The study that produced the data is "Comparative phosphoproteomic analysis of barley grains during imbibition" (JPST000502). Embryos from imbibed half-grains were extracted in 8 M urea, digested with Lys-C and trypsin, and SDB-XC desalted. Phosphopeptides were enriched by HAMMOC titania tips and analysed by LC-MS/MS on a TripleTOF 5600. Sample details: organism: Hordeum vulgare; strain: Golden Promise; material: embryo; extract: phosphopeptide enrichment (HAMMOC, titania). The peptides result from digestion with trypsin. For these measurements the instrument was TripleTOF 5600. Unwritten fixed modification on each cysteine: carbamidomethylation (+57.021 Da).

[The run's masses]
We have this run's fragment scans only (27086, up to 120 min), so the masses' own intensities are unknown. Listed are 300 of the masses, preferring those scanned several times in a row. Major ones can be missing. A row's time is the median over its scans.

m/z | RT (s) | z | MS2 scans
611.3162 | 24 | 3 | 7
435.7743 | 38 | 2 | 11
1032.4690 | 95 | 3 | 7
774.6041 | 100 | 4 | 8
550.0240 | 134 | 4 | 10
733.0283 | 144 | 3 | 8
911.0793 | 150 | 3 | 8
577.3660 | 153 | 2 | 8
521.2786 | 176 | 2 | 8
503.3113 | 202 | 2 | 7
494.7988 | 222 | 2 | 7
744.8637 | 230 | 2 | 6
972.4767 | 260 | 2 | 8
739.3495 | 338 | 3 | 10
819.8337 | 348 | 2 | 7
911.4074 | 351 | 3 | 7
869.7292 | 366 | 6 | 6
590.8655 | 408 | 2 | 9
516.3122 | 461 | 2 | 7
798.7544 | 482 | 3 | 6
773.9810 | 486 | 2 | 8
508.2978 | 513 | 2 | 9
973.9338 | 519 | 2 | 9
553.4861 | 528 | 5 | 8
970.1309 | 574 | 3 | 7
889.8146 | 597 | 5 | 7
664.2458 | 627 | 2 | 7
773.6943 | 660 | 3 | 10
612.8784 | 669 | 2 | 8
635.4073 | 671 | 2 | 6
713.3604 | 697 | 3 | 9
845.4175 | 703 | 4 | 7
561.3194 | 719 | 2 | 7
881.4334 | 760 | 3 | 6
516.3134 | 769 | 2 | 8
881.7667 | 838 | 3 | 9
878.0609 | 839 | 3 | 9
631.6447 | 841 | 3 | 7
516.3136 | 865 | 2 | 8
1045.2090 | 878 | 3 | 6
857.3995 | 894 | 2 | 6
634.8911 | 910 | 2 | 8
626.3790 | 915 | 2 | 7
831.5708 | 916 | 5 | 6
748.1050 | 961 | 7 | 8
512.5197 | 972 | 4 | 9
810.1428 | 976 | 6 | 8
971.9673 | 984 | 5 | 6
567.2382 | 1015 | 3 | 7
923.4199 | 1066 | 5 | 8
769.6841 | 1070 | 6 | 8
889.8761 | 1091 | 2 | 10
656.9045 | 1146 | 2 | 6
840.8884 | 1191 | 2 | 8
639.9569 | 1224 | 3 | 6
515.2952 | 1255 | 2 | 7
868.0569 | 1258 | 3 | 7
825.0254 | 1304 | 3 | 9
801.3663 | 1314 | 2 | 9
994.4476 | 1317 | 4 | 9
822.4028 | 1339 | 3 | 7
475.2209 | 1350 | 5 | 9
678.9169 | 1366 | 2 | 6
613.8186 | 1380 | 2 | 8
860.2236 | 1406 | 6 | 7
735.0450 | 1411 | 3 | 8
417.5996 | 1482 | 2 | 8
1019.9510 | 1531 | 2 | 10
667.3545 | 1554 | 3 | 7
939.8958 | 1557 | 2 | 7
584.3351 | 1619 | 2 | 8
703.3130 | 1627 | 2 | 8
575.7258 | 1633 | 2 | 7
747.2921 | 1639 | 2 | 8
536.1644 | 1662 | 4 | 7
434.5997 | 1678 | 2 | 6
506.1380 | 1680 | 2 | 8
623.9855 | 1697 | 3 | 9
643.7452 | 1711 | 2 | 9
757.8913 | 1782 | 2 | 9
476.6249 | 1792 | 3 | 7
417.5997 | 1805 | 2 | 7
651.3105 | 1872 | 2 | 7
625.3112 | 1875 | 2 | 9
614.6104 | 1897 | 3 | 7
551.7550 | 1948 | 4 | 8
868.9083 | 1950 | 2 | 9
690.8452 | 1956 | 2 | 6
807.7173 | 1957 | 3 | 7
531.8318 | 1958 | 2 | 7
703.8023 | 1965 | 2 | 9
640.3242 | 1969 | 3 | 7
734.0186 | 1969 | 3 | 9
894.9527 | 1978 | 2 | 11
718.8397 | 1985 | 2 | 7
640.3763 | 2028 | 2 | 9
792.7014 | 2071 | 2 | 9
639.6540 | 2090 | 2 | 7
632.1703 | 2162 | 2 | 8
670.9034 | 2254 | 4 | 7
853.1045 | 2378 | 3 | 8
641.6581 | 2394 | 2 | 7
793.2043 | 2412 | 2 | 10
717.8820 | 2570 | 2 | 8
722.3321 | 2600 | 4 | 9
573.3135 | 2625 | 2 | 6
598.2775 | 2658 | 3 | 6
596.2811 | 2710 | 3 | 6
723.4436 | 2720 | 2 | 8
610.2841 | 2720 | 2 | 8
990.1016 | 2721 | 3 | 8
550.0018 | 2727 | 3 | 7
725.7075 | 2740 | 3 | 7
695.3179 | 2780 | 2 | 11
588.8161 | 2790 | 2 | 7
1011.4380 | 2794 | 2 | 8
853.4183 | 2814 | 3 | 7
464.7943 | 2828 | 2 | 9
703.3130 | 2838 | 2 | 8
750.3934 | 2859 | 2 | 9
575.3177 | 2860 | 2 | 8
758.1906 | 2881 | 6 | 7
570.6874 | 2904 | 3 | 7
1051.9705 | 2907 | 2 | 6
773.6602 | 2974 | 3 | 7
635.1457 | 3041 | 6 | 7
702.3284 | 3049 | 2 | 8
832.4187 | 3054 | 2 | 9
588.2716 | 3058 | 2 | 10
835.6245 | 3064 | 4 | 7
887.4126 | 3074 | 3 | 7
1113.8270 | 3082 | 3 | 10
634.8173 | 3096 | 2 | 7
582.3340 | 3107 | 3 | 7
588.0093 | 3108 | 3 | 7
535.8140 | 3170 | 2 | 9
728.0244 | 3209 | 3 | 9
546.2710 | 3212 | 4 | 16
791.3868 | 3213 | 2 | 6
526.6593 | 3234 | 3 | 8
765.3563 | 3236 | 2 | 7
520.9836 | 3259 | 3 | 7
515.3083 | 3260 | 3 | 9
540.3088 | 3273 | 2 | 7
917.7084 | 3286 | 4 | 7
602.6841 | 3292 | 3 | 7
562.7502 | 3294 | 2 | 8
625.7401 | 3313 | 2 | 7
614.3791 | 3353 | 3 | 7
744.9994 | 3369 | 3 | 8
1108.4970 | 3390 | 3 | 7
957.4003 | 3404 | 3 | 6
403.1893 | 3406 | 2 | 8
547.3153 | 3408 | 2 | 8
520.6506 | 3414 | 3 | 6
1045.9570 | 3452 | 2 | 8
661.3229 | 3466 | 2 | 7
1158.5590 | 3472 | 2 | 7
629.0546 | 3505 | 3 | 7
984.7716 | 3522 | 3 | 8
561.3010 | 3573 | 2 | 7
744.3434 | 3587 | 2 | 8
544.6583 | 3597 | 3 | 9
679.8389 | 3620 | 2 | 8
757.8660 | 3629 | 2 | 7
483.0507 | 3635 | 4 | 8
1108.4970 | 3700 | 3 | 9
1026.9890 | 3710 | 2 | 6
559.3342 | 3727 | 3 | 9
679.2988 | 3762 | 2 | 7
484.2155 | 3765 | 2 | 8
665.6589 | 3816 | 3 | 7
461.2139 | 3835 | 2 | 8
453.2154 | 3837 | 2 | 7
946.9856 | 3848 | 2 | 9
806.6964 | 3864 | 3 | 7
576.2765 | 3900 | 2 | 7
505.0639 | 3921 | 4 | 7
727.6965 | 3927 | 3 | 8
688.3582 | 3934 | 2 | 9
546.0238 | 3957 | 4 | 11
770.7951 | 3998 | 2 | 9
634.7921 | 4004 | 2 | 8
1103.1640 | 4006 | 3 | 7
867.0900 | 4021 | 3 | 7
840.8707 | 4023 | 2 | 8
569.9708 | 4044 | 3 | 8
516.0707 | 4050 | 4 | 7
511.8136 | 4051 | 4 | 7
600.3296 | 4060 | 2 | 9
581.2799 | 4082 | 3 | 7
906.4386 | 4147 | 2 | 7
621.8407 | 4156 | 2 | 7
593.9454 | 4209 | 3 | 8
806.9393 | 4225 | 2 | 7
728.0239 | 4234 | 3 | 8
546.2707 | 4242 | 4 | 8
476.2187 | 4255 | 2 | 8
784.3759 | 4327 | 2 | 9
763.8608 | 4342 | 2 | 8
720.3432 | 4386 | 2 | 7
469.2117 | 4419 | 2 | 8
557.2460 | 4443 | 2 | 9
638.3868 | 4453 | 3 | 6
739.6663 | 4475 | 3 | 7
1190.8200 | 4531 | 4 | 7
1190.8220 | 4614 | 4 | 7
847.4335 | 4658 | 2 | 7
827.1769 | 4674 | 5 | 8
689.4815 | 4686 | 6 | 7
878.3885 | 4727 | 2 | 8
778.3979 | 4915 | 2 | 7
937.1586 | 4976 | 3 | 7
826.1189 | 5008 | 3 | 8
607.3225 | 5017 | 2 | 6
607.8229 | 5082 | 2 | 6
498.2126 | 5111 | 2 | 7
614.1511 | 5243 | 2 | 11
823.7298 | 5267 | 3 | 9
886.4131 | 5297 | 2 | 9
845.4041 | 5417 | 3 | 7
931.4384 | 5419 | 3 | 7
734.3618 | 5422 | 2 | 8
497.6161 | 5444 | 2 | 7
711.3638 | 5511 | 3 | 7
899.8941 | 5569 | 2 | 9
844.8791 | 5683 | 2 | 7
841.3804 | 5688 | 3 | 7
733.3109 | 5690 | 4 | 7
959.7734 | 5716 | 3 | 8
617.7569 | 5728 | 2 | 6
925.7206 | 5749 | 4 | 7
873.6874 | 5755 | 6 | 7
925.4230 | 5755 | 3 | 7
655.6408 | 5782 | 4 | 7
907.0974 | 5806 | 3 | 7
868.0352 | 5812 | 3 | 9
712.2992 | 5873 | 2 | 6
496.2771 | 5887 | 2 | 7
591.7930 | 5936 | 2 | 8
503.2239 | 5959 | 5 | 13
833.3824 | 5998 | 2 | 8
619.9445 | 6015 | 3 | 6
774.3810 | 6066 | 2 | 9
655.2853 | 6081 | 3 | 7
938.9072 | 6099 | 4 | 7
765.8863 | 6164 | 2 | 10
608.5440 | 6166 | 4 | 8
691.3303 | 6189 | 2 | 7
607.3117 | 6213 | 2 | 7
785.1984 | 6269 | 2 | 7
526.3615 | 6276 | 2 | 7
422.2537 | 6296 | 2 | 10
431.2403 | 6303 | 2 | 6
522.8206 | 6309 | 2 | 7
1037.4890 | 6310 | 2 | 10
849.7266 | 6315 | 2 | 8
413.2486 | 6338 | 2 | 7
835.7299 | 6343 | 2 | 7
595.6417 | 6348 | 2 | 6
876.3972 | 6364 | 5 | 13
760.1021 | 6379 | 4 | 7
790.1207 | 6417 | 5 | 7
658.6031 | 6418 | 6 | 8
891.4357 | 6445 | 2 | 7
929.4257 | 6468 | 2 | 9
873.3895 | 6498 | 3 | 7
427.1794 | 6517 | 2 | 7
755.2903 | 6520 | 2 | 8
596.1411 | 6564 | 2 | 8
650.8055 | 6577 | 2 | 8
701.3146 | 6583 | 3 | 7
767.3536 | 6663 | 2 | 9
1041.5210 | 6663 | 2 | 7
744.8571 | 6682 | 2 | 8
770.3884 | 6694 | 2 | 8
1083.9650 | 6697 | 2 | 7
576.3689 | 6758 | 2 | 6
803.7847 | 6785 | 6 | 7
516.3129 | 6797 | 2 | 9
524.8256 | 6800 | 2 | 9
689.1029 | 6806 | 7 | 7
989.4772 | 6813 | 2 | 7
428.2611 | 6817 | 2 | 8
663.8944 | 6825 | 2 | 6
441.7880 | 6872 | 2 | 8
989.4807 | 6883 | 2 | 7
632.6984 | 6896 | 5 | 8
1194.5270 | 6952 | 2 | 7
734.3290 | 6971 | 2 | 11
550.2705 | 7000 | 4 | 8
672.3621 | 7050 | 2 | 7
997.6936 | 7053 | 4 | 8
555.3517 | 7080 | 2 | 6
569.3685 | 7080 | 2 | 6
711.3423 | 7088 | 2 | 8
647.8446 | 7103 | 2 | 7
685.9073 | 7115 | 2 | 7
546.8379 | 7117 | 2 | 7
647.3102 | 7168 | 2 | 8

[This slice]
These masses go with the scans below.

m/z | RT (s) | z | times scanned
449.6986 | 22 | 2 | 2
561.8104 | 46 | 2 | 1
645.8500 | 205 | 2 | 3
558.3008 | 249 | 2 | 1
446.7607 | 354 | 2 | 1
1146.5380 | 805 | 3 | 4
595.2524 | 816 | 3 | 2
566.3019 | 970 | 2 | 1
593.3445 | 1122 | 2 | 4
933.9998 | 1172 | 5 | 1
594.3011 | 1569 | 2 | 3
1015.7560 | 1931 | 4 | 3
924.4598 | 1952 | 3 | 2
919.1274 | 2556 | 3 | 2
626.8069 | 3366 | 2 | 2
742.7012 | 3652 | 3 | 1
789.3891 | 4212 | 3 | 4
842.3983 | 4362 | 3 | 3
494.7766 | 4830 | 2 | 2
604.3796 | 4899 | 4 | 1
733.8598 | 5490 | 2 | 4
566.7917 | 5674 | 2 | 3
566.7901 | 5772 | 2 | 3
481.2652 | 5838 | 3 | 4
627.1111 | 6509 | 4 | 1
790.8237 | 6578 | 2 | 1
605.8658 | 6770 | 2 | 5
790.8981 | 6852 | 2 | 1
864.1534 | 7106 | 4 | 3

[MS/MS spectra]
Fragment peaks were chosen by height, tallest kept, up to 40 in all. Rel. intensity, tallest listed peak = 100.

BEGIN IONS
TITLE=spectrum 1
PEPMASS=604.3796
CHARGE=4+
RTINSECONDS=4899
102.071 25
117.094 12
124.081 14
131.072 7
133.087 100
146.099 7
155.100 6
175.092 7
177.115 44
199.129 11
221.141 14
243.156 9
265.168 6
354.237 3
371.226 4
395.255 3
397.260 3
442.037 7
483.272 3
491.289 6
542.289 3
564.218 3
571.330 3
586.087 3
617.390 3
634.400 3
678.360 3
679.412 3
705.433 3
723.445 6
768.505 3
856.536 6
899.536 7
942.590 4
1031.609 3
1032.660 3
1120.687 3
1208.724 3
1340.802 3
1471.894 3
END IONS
Fragment matches: nothing assigned
Proposed peptide: no confident match

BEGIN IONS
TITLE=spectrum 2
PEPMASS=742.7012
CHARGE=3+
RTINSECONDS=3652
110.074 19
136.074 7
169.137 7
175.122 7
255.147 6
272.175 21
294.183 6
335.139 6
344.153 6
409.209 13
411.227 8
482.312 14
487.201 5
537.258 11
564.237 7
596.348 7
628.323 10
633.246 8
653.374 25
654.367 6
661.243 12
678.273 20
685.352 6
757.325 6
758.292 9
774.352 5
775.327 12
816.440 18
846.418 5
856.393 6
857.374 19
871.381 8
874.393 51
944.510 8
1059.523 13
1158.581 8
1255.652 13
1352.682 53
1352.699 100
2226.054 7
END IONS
Fragment matches:
- y12, 1352.699
- b8, 874.393
- y6, 653.374
- y2, 272.175
- b6, 678.273
- b8-NH3, 857.374
- y7, 816.440
- y4, 482.312
- y11, 1255.652
- internal PPVD, 409.209
- y9, 1059.523
- b6-NH3, 661.243
- b7, 775.327
- y11^2, 628.323
- b7-NH3, 758.292
- y8, 944.510
- y10, 1158.581
- imm Y, 136.074
- y5, 596.348
- y1, 175.122
- b5, 564.237
- y2-NH3, 255.147
- b7-H2O, 757.325
- b8-H2O, 856.393
- internal PVP, 294.183
Proposed peptide: VDEYGNPVPPVDQYGNPIPR
Match confidence: 0.99
Not ruled out: nothing close

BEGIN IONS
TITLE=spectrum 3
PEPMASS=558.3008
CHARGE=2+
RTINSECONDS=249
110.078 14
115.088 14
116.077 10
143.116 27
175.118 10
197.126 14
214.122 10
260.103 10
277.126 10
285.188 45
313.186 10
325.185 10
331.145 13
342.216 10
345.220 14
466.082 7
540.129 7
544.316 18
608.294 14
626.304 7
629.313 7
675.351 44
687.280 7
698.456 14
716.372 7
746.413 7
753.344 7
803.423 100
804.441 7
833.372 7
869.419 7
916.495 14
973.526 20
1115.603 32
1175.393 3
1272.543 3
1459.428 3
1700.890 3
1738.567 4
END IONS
Fragment matches:
- y8, 803.423
- a4, 285.188
- y6, 675.351
- y10, 973.526
- y5, 544.316
- a2, 115.088
- y3, 345.220
- y9, 916.495
- y1, 175.118
- internal MQ, 260.103
- b4, 313.186
Proposed peptide: AAGIGAMQAVAR
Match confidence: 0.99
Not ruled out: nothing close

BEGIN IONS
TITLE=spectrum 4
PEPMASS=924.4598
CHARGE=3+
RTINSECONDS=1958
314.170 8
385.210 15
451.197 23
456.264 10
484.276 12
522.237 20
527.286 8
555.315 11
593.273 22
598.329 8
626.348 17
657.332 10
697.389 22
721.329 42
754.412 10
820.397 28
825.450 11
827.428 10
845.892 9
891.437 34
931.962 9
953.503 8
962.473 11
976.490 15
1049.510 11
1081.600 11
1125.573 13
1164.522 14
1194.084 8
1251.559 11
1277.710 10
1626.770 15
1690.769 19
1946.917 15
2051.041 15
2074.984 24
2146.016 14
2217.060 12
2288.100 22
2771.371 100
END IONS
Fragment matches:
- precursor, 2771.371
- y6, 721.329
- y8, 891.437
- y7, 820.397
- y21, 2074.984
- y3, 451.197
- y24, 2288.100
- b8, 697.389
- y5, 593.273
- y4, 522.237
- y16, 1690.769
- b7, 626.348
- y19, 1946.917
- b23, 2051.041
- b4, 385.210
- b22^2, 976.490
- y16-CH4SO, 1626.770
- y22, 2146.016
- y11, 1164.522
- b25^2, 1125.573
- y23, 2217.060
- b5, 484.276
- b13, 1081.600
- b6, 555.315
- y9, 962.473
- y10, 1049.510
- b10, 825.450
- y12, 1251.559
- b9, 754.412
- y6-CH4SO, 657.332
- b15, 1277.710
- b21-H2O^2, 931.962
- y16^2, 845.892
- b3, 314.170
- b12, 953.503
- y25^2, 1194.084
Proposed peptide: ALEAVAAAGAGAKPVDQSDSAAVQAAEM(+15.99)R
Match confidence: 0.99
Not ruled out: nothing close

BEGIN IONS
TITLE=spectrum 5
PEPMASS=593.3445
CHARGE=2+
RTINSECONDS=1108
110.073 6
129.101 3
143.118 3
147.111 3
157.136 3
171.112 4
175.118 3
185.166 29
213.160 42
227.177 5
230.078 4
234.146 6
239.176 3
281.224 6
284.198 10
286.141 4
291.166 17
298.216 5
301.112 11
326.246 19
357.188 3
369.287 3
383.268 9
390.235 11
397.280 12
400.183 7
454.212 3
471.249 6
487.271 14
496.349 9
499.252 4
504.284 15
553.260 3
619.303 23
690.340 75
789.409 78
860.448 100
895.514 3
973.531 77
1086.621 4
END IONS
Fragment matches:
- y9, 860.448
- y8, 789.409
- y10, 973.531
- y7, 690.340
- b2, 213.160
- a2, 185.166
- y6, 619.303
- b3, 326.246
- y3, 291.166
- y5, 504.284
- y10^2, 487.271
- b4, 397.280
- internal ADN, 301.112
- y4, 390.235
- internal IAV, 284.198
- b5, 496.349
- internal VADN, 400.183
- y2, 234.146
- internal LI, 227.177
- internal AV, 171.112
- internal DN, 230.078
- internal VAD, 286.141
- y11, 1086.621
- internal AV-CO, 143.118
- a4, 369.287
- b9, 895.514
- y1-H2O, 129.101
- y1, 147.111
Proposed peptide: VLIAVADNVGSK
Match confidence: 0.99
Not ruled out: nothing close

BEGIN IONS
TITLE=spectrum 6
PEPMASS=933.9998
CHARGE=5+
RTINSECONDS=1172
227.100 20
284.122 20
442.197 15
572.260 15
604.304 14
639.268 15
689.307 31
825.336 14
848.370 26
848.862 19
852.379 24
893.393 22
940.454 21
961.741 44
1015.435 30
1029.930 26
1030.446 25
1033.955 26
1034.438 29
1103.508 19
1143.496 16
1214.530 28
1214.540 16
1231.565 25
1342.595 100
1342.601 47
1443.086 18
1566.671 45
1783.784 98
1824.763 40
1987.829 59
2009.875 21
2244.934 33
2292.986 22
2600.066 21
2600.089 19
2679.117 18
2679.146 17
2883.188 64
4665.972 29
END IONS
Fragment matches:
- b10, 1342.595
- b14, 1783.784
- y25, 2883.188
- y16, 1987.829
- y13, 1566.671
- y25^3, 961.741
- y15, 1824.763
- y19, 2244.934
- b5, 689.307
- b7, 1015.435
- precursor, 4665.972
- b9, 1214.530
- b17^2, 1033.955
- y14^2, 848.370
- y17^2, 1029.930
- y10, 1231.565
- b6, 852.379
- b19, 2292.986
- y8, 940.454
- b16, 2009.875
- y22, 2600.066
- internal EP, 227.100
- internal PEG, 284.122
- y9, 1103.508
- b23, 2679.146
- b8, 1143.496
- y10-NH3, 1214.540
- b8^2, 572.260
- internal PNTE, 442.197
- y5, 604.304
Proposed peptide: RHEHEYYQAQPNTEPEGPEEGEAYEEGDYQYHQAAEEQK
Match confidence: 0.99
Not ruled out: nothing close

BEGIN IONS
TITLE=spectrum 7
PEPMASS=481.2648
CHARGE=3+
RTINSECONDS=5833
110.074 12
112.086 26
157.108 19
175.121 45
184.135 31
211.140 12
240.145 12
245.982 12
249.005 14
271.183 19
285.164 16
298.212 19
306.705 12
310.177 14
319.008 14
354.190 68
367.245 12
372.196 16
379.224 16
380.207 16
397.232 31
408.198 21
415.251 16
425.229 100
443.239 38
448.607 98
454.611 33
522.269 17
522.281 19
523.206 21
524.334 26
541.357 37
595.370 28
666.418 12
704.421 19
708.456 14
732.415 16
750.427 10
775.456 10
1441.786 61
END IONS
Fragment matches:
- b4-H3PO4, 425.229
- precursor-H3PO4^3, 448.607
- b3-H3PO4, 354.190
- precursor, 1441.786
- y1, 175.121
- y4, 541.357
- y5-NH3, 595.370
- y4-NH3, 524.334
- b4, 523.206
- y1-H2O, 157.108
- y4^2, 271.183
- b5-H3PO4, 522.281
- b2, 285.164
- b7-H3PO4, 732.415
- y6-NH3, 708.456
- y5^2, 306.705
- internal PLR, 367.245
Proposed peptide: RQS(+79.97)APPLAPLRR
Match confidence: 0.99
Not ruled out: nothing close

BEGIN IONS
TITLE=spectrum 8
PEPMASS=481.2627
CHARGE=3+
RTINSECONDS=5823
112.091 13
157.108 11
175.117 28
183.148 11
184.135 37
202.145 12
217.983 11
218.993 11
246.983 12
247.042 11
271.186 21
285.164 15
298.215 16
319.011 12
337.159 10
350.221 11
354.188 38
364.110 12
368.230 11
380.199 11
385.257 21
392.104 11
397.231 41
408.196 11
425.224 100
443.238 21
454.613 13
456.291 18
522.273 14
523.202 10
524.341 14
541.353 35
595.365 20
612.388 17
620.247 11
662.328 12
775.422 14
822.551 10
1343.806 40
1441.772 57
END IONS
The same precursor as scan 7 and at about the same time. The peaks in common include that scan's b2, b4, y1 and y4.
Fragment matches:
- b4-H3PO4, 425.224
- precursor, 1441.772
- b3-H3PO4, 354.188
- y4, 541.353
- y1, 175.117
- y5-NH3, 595.365
- y5, 612.388
- b2, 285.164
- b5-H3PO4, 522.273
- b5, 620.247
- y1-H2O, 157.108
- b4, 523.202
Proposed peptide: RQS(+79.97)APPLAPLRR
Match confidence: 0.99
Not ruled out: nothing close

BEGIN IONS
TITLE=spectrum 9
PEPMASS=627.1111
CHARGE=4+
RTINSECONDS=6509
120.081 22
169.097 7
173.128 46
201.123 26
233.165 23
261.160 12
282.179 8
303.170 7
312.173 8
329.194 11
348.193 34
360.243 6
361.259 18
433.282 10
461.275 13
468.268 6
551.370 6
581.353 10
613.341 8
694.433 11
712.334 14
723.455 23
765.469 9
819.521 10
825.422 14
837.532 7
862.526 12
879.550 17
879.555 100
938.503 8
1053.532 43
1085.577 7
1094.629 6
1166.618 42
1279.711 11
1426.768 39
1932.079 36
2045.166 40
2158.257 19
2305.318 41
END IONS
Fragment matches:
- a2, 173.128
- y21, 2305.318
- y19, 2045.166
- y18, 1932.079
- b3, 348.193
- b2, 201.123
- internal FI-CO, 233.165
- imm F, 120.081
- y20, 2158.257
- y8, 879.550
- b4, 461.275
- y8-NH3, 862.526
- internal FI, 261.160
- y6-NH3, 694.433
- y3, 329.194
- y5-NH3, 581.353
- a4, 433.282
- y7-NH3, 765.469
- internal PAL, 282.179
- internal PA, 169.097
- internal PALLR, 551.370
- y4-NH3, 468.268
Proposed peptide: TVFIIGATNRPDIIDPALLRPGR
Match confidence: 0.90
Not ruled out: nothing close

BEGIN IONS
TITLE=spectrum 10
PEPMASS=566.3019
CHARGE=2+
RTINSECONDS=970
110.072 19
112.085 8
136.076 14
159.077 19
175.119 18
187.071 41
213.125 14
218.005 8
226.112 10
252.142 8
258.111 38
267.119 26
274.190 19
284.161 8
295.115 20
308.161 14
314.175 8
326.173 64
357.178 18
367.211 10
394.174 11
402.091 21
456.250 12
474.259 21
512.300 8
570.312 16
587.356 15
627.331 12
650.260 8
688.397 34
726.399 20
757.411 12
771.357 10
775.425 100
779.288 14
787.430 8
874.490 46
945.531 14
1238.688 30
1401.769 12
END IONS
Fragment matches:
- y7, 775.425
- y8, 874.490
- b2, 187.071
- b3, 258.111
- y6, 688.397
- y4, 474.259
- a2, 159.077
- y2, 274.190
- y1, 175.119
- b4, 357.178
- y5, 587.356
- y9, 945.531
- y4-H2O, 456.250
- y7-H2O, 757.411
Proposed peptide: DAAVSTLAEVR
Match confidence: 0.99
Not ruled out: nothing close

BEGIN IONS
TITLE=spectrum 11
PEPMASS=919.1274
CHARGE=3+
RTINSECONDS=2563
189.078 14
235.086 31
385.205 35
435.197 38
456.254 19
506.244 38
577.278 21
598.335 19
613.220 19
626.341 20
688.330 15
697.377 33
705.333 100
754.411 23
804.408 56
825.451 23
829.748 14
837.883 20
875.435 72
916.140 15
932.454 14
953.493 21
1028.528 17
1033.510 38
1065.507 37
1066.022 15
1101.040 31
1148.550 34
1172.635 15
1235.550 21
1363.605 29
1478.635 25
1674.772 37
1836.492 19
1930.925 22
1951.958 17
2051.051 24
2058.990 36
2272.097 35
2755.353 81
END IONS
Relative to scan 4, this peptide measures about 16.00 Da lighter. Shared peaks include that scan's b4, b7, b8, b9, b10, b12 and b23. Moved by the same mass: that scan's y3 to 435.197, y4 to 506.244, y5 to 577.278, y6 to 705.333, y7 to 804.408.
Fragment matches:
- y6, 705.333
- precursor, 2755.353
- y8, 875.435
- y7, 804.408
- y4, 506.244
- y3, 435.197
- y10, 1033.510
- y16, 1674.772
- y22^2, 1065.507
- y21, 2058.990
- y24, 2272.097
- b4, 385.205
- y11, 1148.550
- b8, 697.377
- y23^2, 1101.040
- y13, 1363.605
- y14, 1478.635
- b23, 2051.051
- b10, 825.451
- b9, 754.411
- y19, 1930.925
- b12, 953.493
- y12, 1235.550
- y5, 577.278
- b7, 626.341
- y16^2, 837.883
- b22, 1951.958
- b21-NH3^2, 932.454
Proposed peptide: ALEAVAAAGAGAKPVDQSDSAAVQAAEMR
Match confidence: 0.99
Not ruled out: nothing close

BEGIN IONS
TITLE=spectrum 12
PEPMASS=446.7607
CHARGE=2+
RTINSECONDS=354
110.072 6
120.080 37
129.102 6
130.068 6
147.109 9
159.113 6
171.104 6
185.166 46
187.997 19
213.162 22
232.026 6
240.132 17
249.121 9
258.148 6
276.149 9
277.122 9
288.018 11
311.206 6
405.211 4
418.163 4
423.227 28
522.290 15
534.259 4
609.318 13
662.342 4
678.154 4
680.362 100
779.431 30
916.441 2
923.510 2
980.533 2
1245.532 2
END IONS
Fragment matches:
- y6, 680.362
- a2, 185.166
- imm F, 120.080
- y7, 779.431
- y3, 423.227
- b2, 213.162
- y4, 522.290
- y5, 609.318
- y1-H2O, 129.102
- y2-H2O, 258.148
- y3-H2O, 405.211
- y6-H2O, 662.342
Proposed peptide: IVASVFEK
Match confidence: 0.99
Not ruled out: nothing close

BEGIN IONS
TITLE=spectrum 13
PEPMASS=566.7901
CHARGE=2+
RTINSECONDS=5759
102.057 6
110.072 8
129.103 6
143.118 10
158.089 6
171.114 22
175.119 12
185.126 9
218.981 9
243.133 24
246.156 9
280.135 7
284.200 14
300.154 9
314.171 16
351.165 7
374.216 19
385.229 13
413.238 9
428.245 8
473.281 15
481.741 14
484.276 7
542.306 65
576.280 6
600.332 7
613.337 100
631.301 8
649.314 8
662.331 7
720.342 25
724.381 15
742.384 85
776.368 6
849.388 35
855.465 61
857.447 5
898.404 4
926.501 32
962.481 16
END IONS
Fragment matches:
- y7, 849.388
- y6, 720.342
- b2, 171.114
- y3, 374.216
- internal ALE, 314.171
- y8, 962.481
- y4, 473.281
- b3, 284.200
- y8^2, 481.741
- y1, 175.119
- a2, 143.118
- y2, 246.156
- b4, 413.238
Proposed peptide: VALESCVQAR
Match confidence: 0.99
Not ruled out: nothing close

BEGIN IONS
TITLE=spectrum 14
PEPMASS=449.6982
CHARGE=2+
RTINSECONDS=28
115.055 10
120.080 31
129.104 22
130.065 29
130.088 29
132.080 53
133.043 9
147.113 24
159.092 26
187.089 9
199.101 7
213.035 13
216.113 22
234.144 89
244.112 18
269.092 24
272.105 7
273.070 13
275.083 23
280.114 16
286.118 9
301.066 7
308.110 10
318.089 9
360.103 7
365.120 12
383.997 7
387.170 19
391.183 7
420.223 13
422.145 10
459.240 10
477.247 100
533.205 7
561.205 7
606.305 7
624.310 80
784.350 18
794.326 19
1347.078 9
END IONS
Fragment matches:
- y4, 477.247
- y2, 234.144
- y5, 624.310
- imm F, 120.080
- y1-NH3, 130.088
- imm W, 159.092
- y1, 147.113
- b2, 275.083
- y6, 784.350
- y3, 420.223
- y4-H2O, 459.240
- b3, 422.145
- imm C(cam), 133.043
- y5-H2O, 606.305
Proposed peptide: NCFGWSK
Match confidence: 0.99
Not ruled out: nothing close

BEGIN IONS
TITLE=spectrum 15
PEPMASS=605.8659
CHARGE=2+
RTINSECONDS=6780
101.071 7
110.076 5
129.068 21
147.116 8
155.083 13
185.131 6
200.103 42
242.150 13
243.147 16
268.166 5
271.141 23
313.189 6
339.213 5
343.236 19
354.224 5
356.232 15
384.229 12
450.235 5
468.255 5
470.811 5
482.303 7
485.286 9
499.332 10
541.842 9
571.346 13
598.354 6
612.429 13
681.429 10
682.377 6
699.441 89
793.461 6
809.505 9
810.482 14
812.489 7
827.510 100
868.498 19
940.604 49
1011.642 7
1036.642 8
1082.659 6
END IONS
Fragment matches:
- y7, 827.510
- y6, 699.441
- y8, 940.604
- b3, 200.103
- b4, 271.141
- b2, 129.068
- y3, 343.236
- b9, 868.498
- a4, 243.147
- a5, 356.232
- y7-NH3, 810.482
- internal LQ, 242.150
- y5, 612.429
- b5, 384.229
- y4, 499.332
- y6-H2O, 681.429
- y7-H2O, 809.505
- internal QSLR, 485.286
- y10^2, 541.842
- y1, 147.116
- y9, 1011.642
- a2, 101.071
- y4-NH3, 482.303
- y10, 1082.659
- internal AL, 185.131
- internal ALQ, 313.189
- y8^2, 470.811
Proposed peptide: GAAALQSLRPVK
Match confidence: 0.99
Not ruled out: nothing close

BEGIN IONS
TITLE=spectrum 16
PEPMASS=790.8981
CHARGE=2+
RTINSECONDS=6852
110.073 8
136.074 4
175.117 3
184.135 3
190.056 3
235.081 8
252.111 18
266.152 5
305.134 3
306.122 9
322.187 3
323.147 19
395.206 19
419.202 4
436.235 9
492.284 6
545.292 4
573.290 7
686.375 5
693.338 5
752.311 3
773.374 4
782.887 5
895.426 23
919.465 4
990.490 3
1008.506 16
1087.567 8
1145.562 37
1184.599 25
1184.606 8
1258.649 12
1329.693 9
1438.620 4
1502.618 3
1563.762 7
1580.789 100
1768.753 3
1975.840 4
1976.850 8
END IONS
Fragment matches:
- precursor, 1580.789
- y10, 1145.562
- y8, 895.426
- b3, 323.147
- y3, 395.206
- b2, 252.111
- y9, 1008.506
- y11, 1258.649
- b3-NH3, 306.122
- b4, 436.235
- y12, 1329.693
- b2-NH3, 235.081
- imm H, 110.073
- b5, 573.290
- b6, 686.375
- imm Y, 136.074
- b4-NH3, 419.202
- a5, 545.292
- internal HAI, 322.187
- y9-H2O, 990.490
- y1, 175.117
- b3-H2O, 305.134
Proposed peptide: NHAIHISQIGDGYR
Match confidence: 0.99
Not ruled out: nothing close

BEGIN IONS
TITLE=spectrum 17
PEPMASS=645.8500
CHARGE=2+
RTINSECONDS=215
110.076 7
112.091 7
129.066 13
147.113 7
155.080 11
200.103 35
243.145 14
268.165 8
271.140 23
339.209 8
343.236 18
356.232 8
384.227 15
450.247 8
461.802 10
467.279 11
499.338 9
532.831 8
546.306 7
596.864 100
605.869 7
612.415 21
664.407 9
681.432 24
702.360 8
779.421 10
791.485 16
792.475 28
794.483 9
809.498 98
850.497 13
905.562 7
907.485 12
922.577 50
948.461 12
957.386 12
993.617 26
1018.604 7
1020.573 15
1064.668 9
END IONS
Against scan 15, this peptide measures about 79.97 Da heavier. The peaks in common include scan 15's b2, b3, b4, b5, y1, y3, y4 and y5. Moved by the same mass: scan 15's b9 to 948.461, y6 to 779.421, y7 to 907.485, y8 to 1020.573.
Fragment matches:
- precursor-H3PO4^2, 596.864
- y7-H3PO4, 809.498
- y8-H3PO4, 922.577
- b3, 200.103
- y9-H3PO4, 993.617
- y6-H3PO4, 681.432
- b4, 271.140
- y5, 612.415
- y3, 343.236
- y8, 1020.573
- b5, 384.227
- a4, 243.145
- b9-H3PO4, 850.497
- b2, 129.066
- b9, 948.461
- y7, 907.485
- y6, 779.421
- y8-H3PO4^2, 461.802
- y4, 499.338
- y10-H3PO4, 1064.668
- y10-H3PO4^2, 532.831
- a5, 356.232
- y9^2, 546.306
- y1, 147.113
Proposed peptide: GAAALQS(+79.97)LRPVK
Match confidence: 0.99
Not ruled out: nothing close

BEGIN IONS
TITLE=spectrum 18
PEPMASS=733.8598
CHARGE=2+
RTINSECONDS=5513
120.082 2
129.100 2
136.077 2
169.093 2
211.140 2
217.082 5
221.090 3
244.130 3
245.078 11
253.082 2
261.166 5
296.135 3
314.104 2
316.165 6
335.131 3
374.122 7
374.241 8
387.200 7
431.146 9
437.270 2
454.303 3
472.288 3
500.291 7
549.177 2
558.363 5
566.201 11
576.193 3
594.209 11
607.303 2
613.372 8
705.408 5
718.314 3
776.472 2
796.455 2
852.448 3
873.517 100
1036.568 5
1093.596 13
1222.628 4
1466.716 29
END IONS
Fragment matches:
- y8, 873.517
- precursor, 1466.716
- y10, 1093.596
- b2, 245.078
- b5, 594.209
- b4, 431.146
- internal PAFALI, 613.372
- y3, 374.241
- internal PAFAL, 500.291
- b3, 374.122
- internal PAF, 316.165
- y9, 1036.568
- a2, 217.082
- y5, 558.363
- y11, 1222.628
- y2-NH3, 244.130
- b5-H2O, 576.193
- y8^2, 437.270
- imm F, 120.082
- imm Y, 136.077
- y7, 776.472
Proposed peptide: DEEGYPAFALINK
Match confidence: 0.99
Not ruled out: nothing close

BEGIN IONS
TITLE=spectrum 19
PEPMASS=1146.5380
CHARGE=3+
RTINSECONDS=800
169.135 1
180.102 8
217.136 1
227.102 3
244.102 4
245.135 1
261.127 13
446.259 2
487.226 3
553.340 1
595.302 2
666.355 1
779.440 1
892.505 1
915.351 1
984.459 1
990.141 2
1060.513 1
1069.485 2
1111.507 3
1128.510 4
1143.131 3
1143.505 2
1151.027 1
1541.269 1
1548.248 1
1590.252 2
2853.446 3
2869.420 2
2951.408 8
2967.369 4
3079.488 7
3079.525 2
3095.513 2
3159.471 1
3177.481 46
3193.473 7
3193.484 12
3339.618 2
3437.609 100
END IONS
Fragment matches:
- precursor, 3437.609
- y28, 3177.481
- b2, 261.127
- b29-H3PO4, 3193.484
- y26, 2951.408
- y28-H3PO4, 3079.488
- y26-H3PO4, 2853.446
- b4, 487.226
- y10-H3PO4, 1069.485
- y19^2, 1143.505
- y4, 446.259
- y8, 915.351
- y28-H2O, 3159.471
- internal PTAVAL, 553.340
- y20-H3PO4^2, 1151.027
Proposed peptide: LM(+15.99)PEPTAVALLYAQQQQQLMHDNMGS(+79.97)GIEK
Match confidence: 0.90
Not ruled out: nothing close

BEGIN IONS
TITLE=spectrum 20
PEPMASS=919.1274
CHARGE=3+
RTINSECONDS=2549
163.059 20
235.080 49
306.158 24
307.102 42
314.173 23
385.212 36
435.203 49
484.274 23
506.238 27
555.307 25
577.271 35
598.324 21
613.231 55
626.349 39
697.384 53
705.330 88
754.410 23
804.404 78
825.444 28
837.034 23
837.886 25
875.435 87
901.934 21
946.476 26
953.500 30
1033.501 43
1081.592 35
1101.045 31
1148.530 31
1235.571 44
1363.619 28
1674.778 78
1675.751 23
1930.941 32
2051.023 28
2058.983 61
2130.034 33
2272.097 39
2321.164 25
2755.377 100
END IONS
Same precursor as scan 11 and at about the same time. Recurring here: that scan's y12, y13, y16, y16^2, y19, y21, y23^2 and y24.
Fragment matches:
- y6, 705.330
- y8, 875.435
- y7, 804.404
- y16, 1674.778
- y21, 2058.983
- b8, 697.384
- y3, 435.203
- y12, 1235.571
- y10, 1033.501
- b7, 626.349
- y24, 2272.097
- b4, 385.212
- y5, 577.271
- b13, 1081.592
- y22, 2130.034
- y19, 1930.941
- y23^2, 1101.045
- y11, 1148.530
- b12, 953.500
- b23, 2051.023
- b10, 825.444
- y13, 1363.619
- y4, 506.238
- y9, 946.476
- b6, 555.307
- b26, 2321.164
- y16^2, 837.886
- y2, 306.158
- b3, 314.173
- b9, 754.410
- b5, 484.274
- y17^2, 901.934
Proposed peptide: ALEAVAAAGAGAKPVDQSDSAAVQAAEMR
Match confidence: 0.99
Not ruled out: nothing close

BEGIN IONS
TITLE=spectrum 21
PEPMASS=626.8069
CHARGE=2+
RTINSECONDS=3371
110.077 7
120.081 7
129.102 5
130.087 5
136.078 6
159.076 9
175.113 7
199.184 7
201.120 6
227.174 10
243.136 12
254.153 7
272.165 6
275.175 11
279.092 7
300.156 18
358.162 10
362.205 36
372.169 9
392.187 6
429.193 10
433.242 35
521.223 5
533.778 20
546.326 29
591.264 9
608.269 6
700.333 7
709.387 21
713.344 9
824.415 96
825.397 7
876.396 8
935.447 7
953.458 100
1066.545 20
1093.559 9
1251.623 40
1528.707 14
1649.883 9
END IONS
Fragment matches:
- y9, 953.458
- y8, 824.415
- y4, 362.205
- y5, 433.242
- y6, 546.326
- y7, 709.387
- y10, 1066.545
- y10^2, 533.778
- b3, 300.156
- internal IE, 243.136
- y3, 275.175
- b4, 429.193
- internal DIE, 358.162
- a2, 159.076
- y9-H2O, 935.447
- y2-NH3, 201.120
- imm Y, 136.078
- a3, 272.165
- y1-H2O, 129.102
- internal IEDY, 521.223
- y1-NH3, 130.087
Proposed peptide: ADIEDYLASGAK
Match confidence: 0.99
Not ruled out: nothing close

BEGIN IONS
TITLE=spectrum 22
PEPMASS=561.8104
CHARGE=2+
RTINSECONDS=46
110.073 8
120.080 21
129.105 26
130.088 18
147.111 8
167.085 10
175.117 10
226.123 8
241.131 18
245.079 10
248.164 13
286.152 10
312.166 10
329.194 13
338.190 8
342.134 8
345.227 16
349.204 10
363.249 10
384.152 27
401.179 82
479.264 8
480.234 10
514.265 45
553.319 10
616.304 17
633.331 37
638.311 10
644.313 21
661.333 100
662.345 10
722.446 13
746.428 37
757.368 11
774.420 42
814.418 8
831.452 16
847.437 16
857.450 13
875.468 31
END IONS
Fragment matches:
- b5, 661.333
- b3, 401.179
- b4, 514.265
- b6, 774.420
- b7, 875.468
- b3-NH3, 384.152
- imm F, 120.080
- b5-NH3, 644.313
- y1-NH3, 130.088
- b7-H2O, 857.450
- y2, 248.164
- y6, 722.446
- internal ED, 245.079
- b2, 286.152
- y3, 349.204
- y1, 147.111
Proposed peptide: REDLFITTK
Match confidence: 0.99
Not ruled out: nothing close

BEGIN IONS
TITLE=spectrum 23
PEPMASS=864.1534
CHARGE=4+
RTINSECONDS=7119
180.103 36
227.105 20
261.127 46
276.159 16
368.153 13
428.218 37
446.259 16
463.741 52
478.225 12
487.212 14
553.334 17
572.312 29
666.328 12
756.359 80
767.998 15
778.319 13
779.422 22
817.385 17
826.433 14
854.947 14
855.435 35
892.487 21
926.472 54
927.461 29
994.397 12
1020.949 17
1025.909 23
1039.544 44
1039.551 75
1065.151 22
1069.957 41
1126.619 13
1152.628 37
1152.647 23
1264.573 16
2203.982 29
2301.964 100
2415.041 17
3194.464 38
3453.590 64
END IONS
Fragment matches:
- y19, 2301.964
- b7, 756.359
- b10, 1039.551
- precursor, 3453.590
- b9, 926.472
- b2, 261.127
- y18^2, 1069.957
- b11, 1152.628
- b8, 855.435
- y6-H3PO4, 572.312
- y19-H3PO4, 2203.982
- y17-NH3^2, 1025.909
- y28^3, 1065.151
- internal PE, 227.105
- y18-H3PO4^2, 1020.949
- internal PTAVAL, 553.334
- y20, 2415.041
- y8-H3PO4, 817.385
- y21^2, 1264.573
- y2, 276.159
- y4, 446.259
- y19^3, 767.998
- y13^2, 778.319
Proposed peptide: LM(+15.99)PEPTAVALLYAQQQQQLM(+15.99)HDNMGS(+79.97)GIEK
Match confidence: 0.85
Not ruled out: nothing close

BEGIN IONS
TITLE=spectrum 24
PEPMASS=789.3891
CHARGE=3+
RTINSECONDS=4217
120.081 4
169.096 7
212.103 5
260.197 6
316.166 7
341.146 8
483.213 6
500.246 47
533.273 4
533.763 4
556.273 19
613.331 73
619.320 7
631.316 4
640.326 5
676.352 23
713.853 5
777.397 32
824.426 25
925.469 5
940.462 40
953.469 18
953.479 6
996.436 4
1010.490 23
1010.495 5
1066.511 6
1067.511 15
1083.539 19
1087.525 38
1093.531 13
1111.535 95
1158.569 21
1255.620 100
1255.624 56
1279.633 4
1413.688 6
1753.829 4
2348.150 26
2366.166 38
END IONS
Fragment matches:
- y11, 1255.620
- b10, 1111.535
- b5, 613.331
- b4, 500.246
- y8, 940.462
- precursor, 2366.166
- y9, 1087.525
- y7, 777.397
- b7, 824.426
- b9, 1010.490
- y6, 676.352
- y10, 1158.569
- a10, 1083.539
- b10^2, 556.273
- b8, 953.469
- b10-H2O, 1093.531
- internal PNE, 341.146
- internal PAF, 316.166
- internal PA, 169.096
- y13, 1413.688
- y2, 260.197
- b13^2, 713.853
- internal PN, 212.103
- a8, 925.469
- b12, 1279.633
- y16, 1753.829
- b12-H2O^2, 631.316
- imm F, 120.081
Proposed peptide: RDLDLPNEGTPAFYTGTEELK
Match confidence: 0.99
Not ruled out: nothing close

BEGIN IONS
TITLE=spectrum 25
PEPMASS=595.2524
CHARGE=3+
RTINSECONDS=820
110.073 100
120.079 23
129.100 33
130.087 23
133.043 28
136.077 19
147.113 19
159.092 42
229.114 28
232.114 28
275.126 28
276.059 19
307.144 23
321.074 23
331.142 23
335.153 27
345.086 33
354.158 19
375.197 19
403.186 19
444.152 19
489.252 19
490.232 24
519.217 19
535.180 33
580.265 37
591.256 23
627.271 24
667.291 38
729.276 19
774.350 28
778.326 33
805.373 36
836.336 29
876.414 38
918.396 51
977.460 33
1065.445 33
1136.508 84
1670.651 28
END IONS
Fragment matches:
- imm H, 110.073
- y10, 1136.508
- y8, 918.396
- y5, 667.291
- y4, 580.265
- y13^2, 778.326
- y9, 1065.445
- imm C(cam), 133.043
- y14, 1670.651
- b2, 229.114
- internal CVA, 331.142
- imm F, 120.079
- y1-NH3, 130.087
- y2, 307.144
- y1, 147.113
- y13^3, 519.217
Proposed peptide: IDCCVAFGGHSCLCK
Match confidence: 0.99
Not ruled out: nothing close

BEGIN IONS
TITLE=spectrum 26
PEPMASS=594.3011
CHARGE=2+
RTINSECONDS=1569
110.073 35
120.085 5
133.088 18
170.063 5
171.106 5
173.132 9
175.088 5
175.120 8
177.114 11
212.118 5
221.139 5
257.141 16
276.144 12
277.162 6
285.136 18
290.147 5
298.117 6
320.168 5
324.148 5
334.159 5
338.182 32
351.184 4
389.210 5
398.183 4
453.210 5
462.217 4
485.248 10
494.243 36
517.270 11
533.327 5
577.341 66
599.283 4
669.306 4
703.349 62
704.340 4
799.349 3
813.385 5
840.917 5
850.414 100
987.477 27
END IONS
Fragment matches:
- y6, 850.414
- y5, 703.349
- y7^2, 494.243
- imm H, 110.073
- b3, 338.182
- y7, 987.477
- internal HF, 285.136
- internal HF-CO, 257.141
- y4, 517.270
- b4, 485.248
- a2, 173.132
- y1, 175.120
- b3-H2O, 320.168
- y2, 290.147
- y3, 389.210
Proposed peptide: TVHFWQVDR
Match confidence: 0.99
Not ruled out: nothing close

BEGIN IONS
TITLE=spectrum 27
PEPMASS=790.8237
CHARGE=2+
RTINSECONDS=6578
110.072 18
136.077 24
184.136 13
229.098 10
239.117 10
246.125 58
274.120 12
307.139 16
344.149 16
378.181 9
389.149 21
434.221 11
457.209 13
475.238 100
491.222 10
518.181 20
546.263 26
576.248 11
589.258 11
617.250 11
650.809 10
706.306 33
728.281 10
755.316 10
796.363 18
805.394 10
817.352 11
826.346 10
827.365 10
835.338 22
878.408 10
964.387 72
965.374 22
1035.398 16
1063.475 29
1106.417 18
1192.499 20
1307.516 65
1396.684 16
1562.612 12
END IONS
Fragment matches:
- y4, 475.238
- y8, 964.387
- y11, 1307.516
- a2, 246.125
- y6, 706.306
- y9, 1063.475
- y5, 546.263
- y7, 835.338
- b3, 389.149
- y10, 1192.499
- b9, 1106.417
- y2, 307.139
- b2, 274.120
- b5, 617.250
- b6-H2O, 728.281
- y3, 378.181
Proposed peptide: CLDEVEECAPACK
Match confidence: 0.99
Not ruled out: nothing close

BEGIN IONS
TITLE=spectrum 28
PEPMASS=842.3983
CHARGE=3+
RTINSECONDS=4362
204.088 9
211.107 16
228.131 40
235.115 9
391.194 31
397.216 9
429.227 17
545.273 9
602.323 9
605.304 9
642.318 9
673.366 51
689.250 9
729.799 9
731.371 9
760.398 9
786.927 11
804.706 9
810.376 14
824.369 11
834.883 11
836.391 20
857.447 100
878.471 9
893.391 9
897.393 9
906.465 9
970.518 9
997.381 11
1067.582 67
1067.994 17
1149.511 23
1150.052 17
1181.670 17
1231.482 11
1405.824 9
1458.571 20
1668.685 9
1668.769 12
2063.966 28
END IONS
Fragment matches:
- y9, 857.447
- y11, 1067.582
- y7, 673.366
- b2, 228.131
- b3, 391.194
- y19, 2063.966
- y21^2, 1149.511
- precursor-H2O^3, 836.391
- b12, 1458.571
- y9^2, 429.227
- y20^2, 1067.994
- b2-NH3, 211.107
- y15^2, 786.927
- b14^2, 834.883
- y14, 1405.824
- b5-H2O, 545.273
- b12^2, 729.799
- y8, 760.398
- y22^3, 804.706
- y10, 970.518
Proposed peptide: LNYATCDDS(+79.97)PKLPLPSPSGGLSR
Match confidence: 0.80
Not ruled out: LNYAT(+79.97)CDDSPKLPLPSPSGGLSR, probability 0.10
Positional isomers that this scan does not fully resolve.

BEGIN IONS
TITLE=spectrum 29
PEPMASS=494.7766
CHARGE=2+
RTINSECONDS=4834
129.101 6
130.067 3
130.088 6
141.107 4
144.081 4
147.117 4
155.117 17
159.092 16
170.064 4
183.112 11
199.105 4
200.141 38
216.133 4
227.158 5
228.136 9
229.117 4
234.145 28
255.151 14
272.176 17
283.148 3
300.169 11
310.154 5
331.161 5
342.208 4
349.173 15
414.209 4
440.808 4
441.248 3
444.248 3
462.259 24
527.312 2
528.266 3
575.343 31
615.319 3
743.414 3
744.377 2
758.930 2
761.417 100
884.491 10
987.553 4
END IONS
Fragment matches:
- y6, 761.417
- a2, 200.141
- y5, 575.343
- y2, 234.145
- y4, 462.259
- internal WL-CO, 272.176
- imm W, 159.092
- y3, 349.173
- internal WL, 300.169
- b2, 228.136
- y1-NH3, 130.088
- y1-H2O, 129.101
- y3-H2O, 331.161
- internal LD, 229.117
- y2-H2O, 216.133
- b3, 414.209
- y6-H2O, 743.414
- y4-H2O, 444.248
Proposed peptide: QVWLLDSK
Match confidence: 0.99
Not ruled out: nothing close

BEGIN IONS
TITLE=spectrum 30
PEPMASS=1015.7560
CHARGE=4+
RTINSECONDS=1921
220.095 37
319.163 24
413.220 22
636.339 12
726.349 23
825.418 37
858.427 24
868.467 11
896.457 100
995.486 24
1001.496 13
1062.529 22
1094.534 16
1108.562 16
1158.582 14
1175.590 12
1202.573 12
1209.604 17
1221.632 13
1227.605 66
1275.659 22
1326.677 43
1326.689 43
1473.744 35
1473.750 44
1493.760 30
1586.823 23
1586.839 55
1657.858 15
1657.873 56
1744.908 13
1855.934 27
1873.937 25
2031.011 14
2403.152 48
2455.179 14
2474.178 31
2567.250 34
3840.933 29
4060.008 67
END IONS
Fragment matches:
- b9, 896.457
- precursor, 4060.008
- b12, 1227.605
- b16, 1657.873
- b15, 1586.839
- y23, 2403.152
- b14, 1473.750
- b13, 1326.677
- b8, 825.418
- y2, 220.095
- b24, 2567.250
- y24, 2474.178
- y15, 1493.760
- b37, 3840.933
- b18-H2O, 1855.934
- b18, 1873.937
- y9, 858.427
- y3, 319.163
- y10, 995.486
- b7, 726.349
- b11-H2O, 1062.529
- b4, 413.220
- b12-H2O, 1209.604
- y11, 1108.562
- b19^2, 1001.496
- b17, 1744.908
- a9, 868.467
Proposed peptide: RAGQPSEVAPSFVFLASEQDSSYISGQILHPNGGTIVNS
Match confidence: 0.90
Not ruled out: nothing close

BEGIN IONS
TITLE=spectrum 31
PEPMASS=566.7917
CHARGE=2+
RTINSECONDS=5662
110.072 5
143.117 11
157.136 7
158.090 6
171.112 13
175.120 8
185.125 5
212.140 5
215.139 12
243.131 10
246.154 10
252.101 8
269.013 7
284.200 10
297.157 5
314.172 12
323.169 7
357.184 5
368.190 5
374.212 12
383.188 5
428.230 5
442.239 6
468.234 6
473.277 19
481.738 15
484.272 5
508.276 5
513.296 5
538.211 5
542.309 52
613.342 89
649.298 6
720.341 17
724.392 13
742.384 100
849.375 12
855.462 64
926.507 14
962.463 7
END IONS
Same precursor as scan 13, but 2 min earlier. Shared peaks include that scan's y1, y2, y3, y4, y6, y7, y8 and y8^2.
Fragment matches:
- y4, 473.277
- y6, 720.341
- y8^2, 481.738
- b2, 171.112
- y7, 849.375
- y3, 374.212
- a2, 143.117
- b3, 284.200
- y2, 246.154
- y1, 175.120
- y8, 962.463
- y1-NH3, 158.090
- y3-NH3, 357.184
Proposed peptide: VALESCVQAR
Match confidence: 0.99
Not ruled out: nothing close

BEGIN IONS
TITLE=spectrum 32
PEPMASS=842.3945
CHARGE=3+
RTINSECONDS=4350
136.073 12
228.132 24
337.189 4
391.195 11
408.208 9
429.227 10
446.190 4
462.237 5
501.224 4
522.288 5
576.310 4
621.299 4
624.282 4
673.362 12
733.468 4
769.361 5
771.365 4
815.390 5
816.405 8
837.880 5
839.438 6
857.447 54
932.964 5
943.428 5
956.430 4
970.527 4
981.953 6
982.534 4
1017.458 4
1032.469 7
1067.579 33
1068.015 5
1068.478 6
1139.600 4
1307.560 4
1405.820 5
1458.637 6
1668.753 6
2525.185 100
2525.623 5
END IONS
Fragment matches:
- precursor, 2525.185
- y9, 857.447
- y11, 1067.579
- b2, 228.132
- y7, 673.362
- imm Y, 136.073
- b3, 391.195
- y9^2, 429.227
- y19^2, 1032.469
- y9-H2O, 839.438
- y18^2, 981.953
- b14, 1668.753
- y14, 1405.820
- y20^2, 1068.015
- b4, 462.237
- y18-H3PO4^2, 932.964
- y6, 576.310
- b11-H3PO4^2, 624.282
- y7^2, 337.189
- y10, 970.527
Proposed peptide: LNYATCDDS(+79.97)PKLPLPSPSGGLSR
Match confidence: 0.99
Not ruled out: nothing close

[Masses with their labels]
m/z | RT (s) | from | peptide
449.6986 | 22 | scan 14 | NCFGWSK
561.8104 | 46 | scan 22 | REDLFITTK
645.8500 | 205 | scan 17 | GAAALQS(+79.97)LRPVK
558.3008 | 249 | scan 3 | AAGIGAMQAVAR
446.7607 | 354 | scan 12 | IVASVFEK
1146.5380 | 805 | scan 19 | LM(+15.99)PEPTAVALLYAQQQQQLMHDNMGS(+79.97)GIEK
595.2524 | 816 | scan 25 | IDCCVAFGGHSCLCK
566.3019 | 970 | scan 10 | DAAVSTLAEVR
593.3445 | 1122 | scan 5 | VLIAVADNVGSK
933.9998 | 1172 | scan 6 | RHEHEYYQAQPNTEPEGPEEGEAYEEGDYQYHQAAEEQK
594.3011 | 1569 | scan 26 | TVHFWQVDR
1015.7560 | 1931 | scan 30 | RAGQPSEVAPSFVFLASEQDSSYISGQILHPNGGTIVNS
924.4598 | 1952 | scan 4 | ALEAVAAAGAGAKPVDQSDSAAVQAAEM(+15.99)R
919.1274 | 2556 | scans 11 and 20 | ALEAVAAAGAGAKPVDQSDSAAVQAAEMR
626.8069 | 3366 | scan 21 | ADIEDYLASGAK
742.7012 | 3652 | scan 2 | VDEYGNPVPPVDQYGNPIPR
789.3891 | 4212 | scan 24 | RDLDLPNEGTPAFYTGTEELK
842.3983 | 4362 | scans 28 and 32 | LNYATCDDS(+79.97)PKLPLPSPSGGLSR
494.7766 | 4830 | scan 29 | QVWLLDSK
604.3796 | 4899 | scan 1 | no label
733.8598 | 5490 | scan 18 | DEEGYPAFALINK
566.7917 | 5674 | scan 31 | VALESCVQAR
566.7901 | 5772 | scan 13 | VALESCVQAR
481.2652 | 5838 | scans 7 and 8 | RQS(+79.97)APPLAPLRR
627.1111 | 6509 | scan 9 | TVFIIGATNRPDIIDPALLRPGR
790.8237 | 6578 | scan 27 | CLDEVEECAPACK
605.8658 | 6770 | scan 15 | GAAALQSLRPVK
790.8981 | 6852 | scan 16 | NHAIHISQIGDGYR
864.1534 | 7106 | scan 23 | LM(+15.99)PEPTAVALLYAQQQQQLM(+15.99)HDNMGS(+79.97)GIEK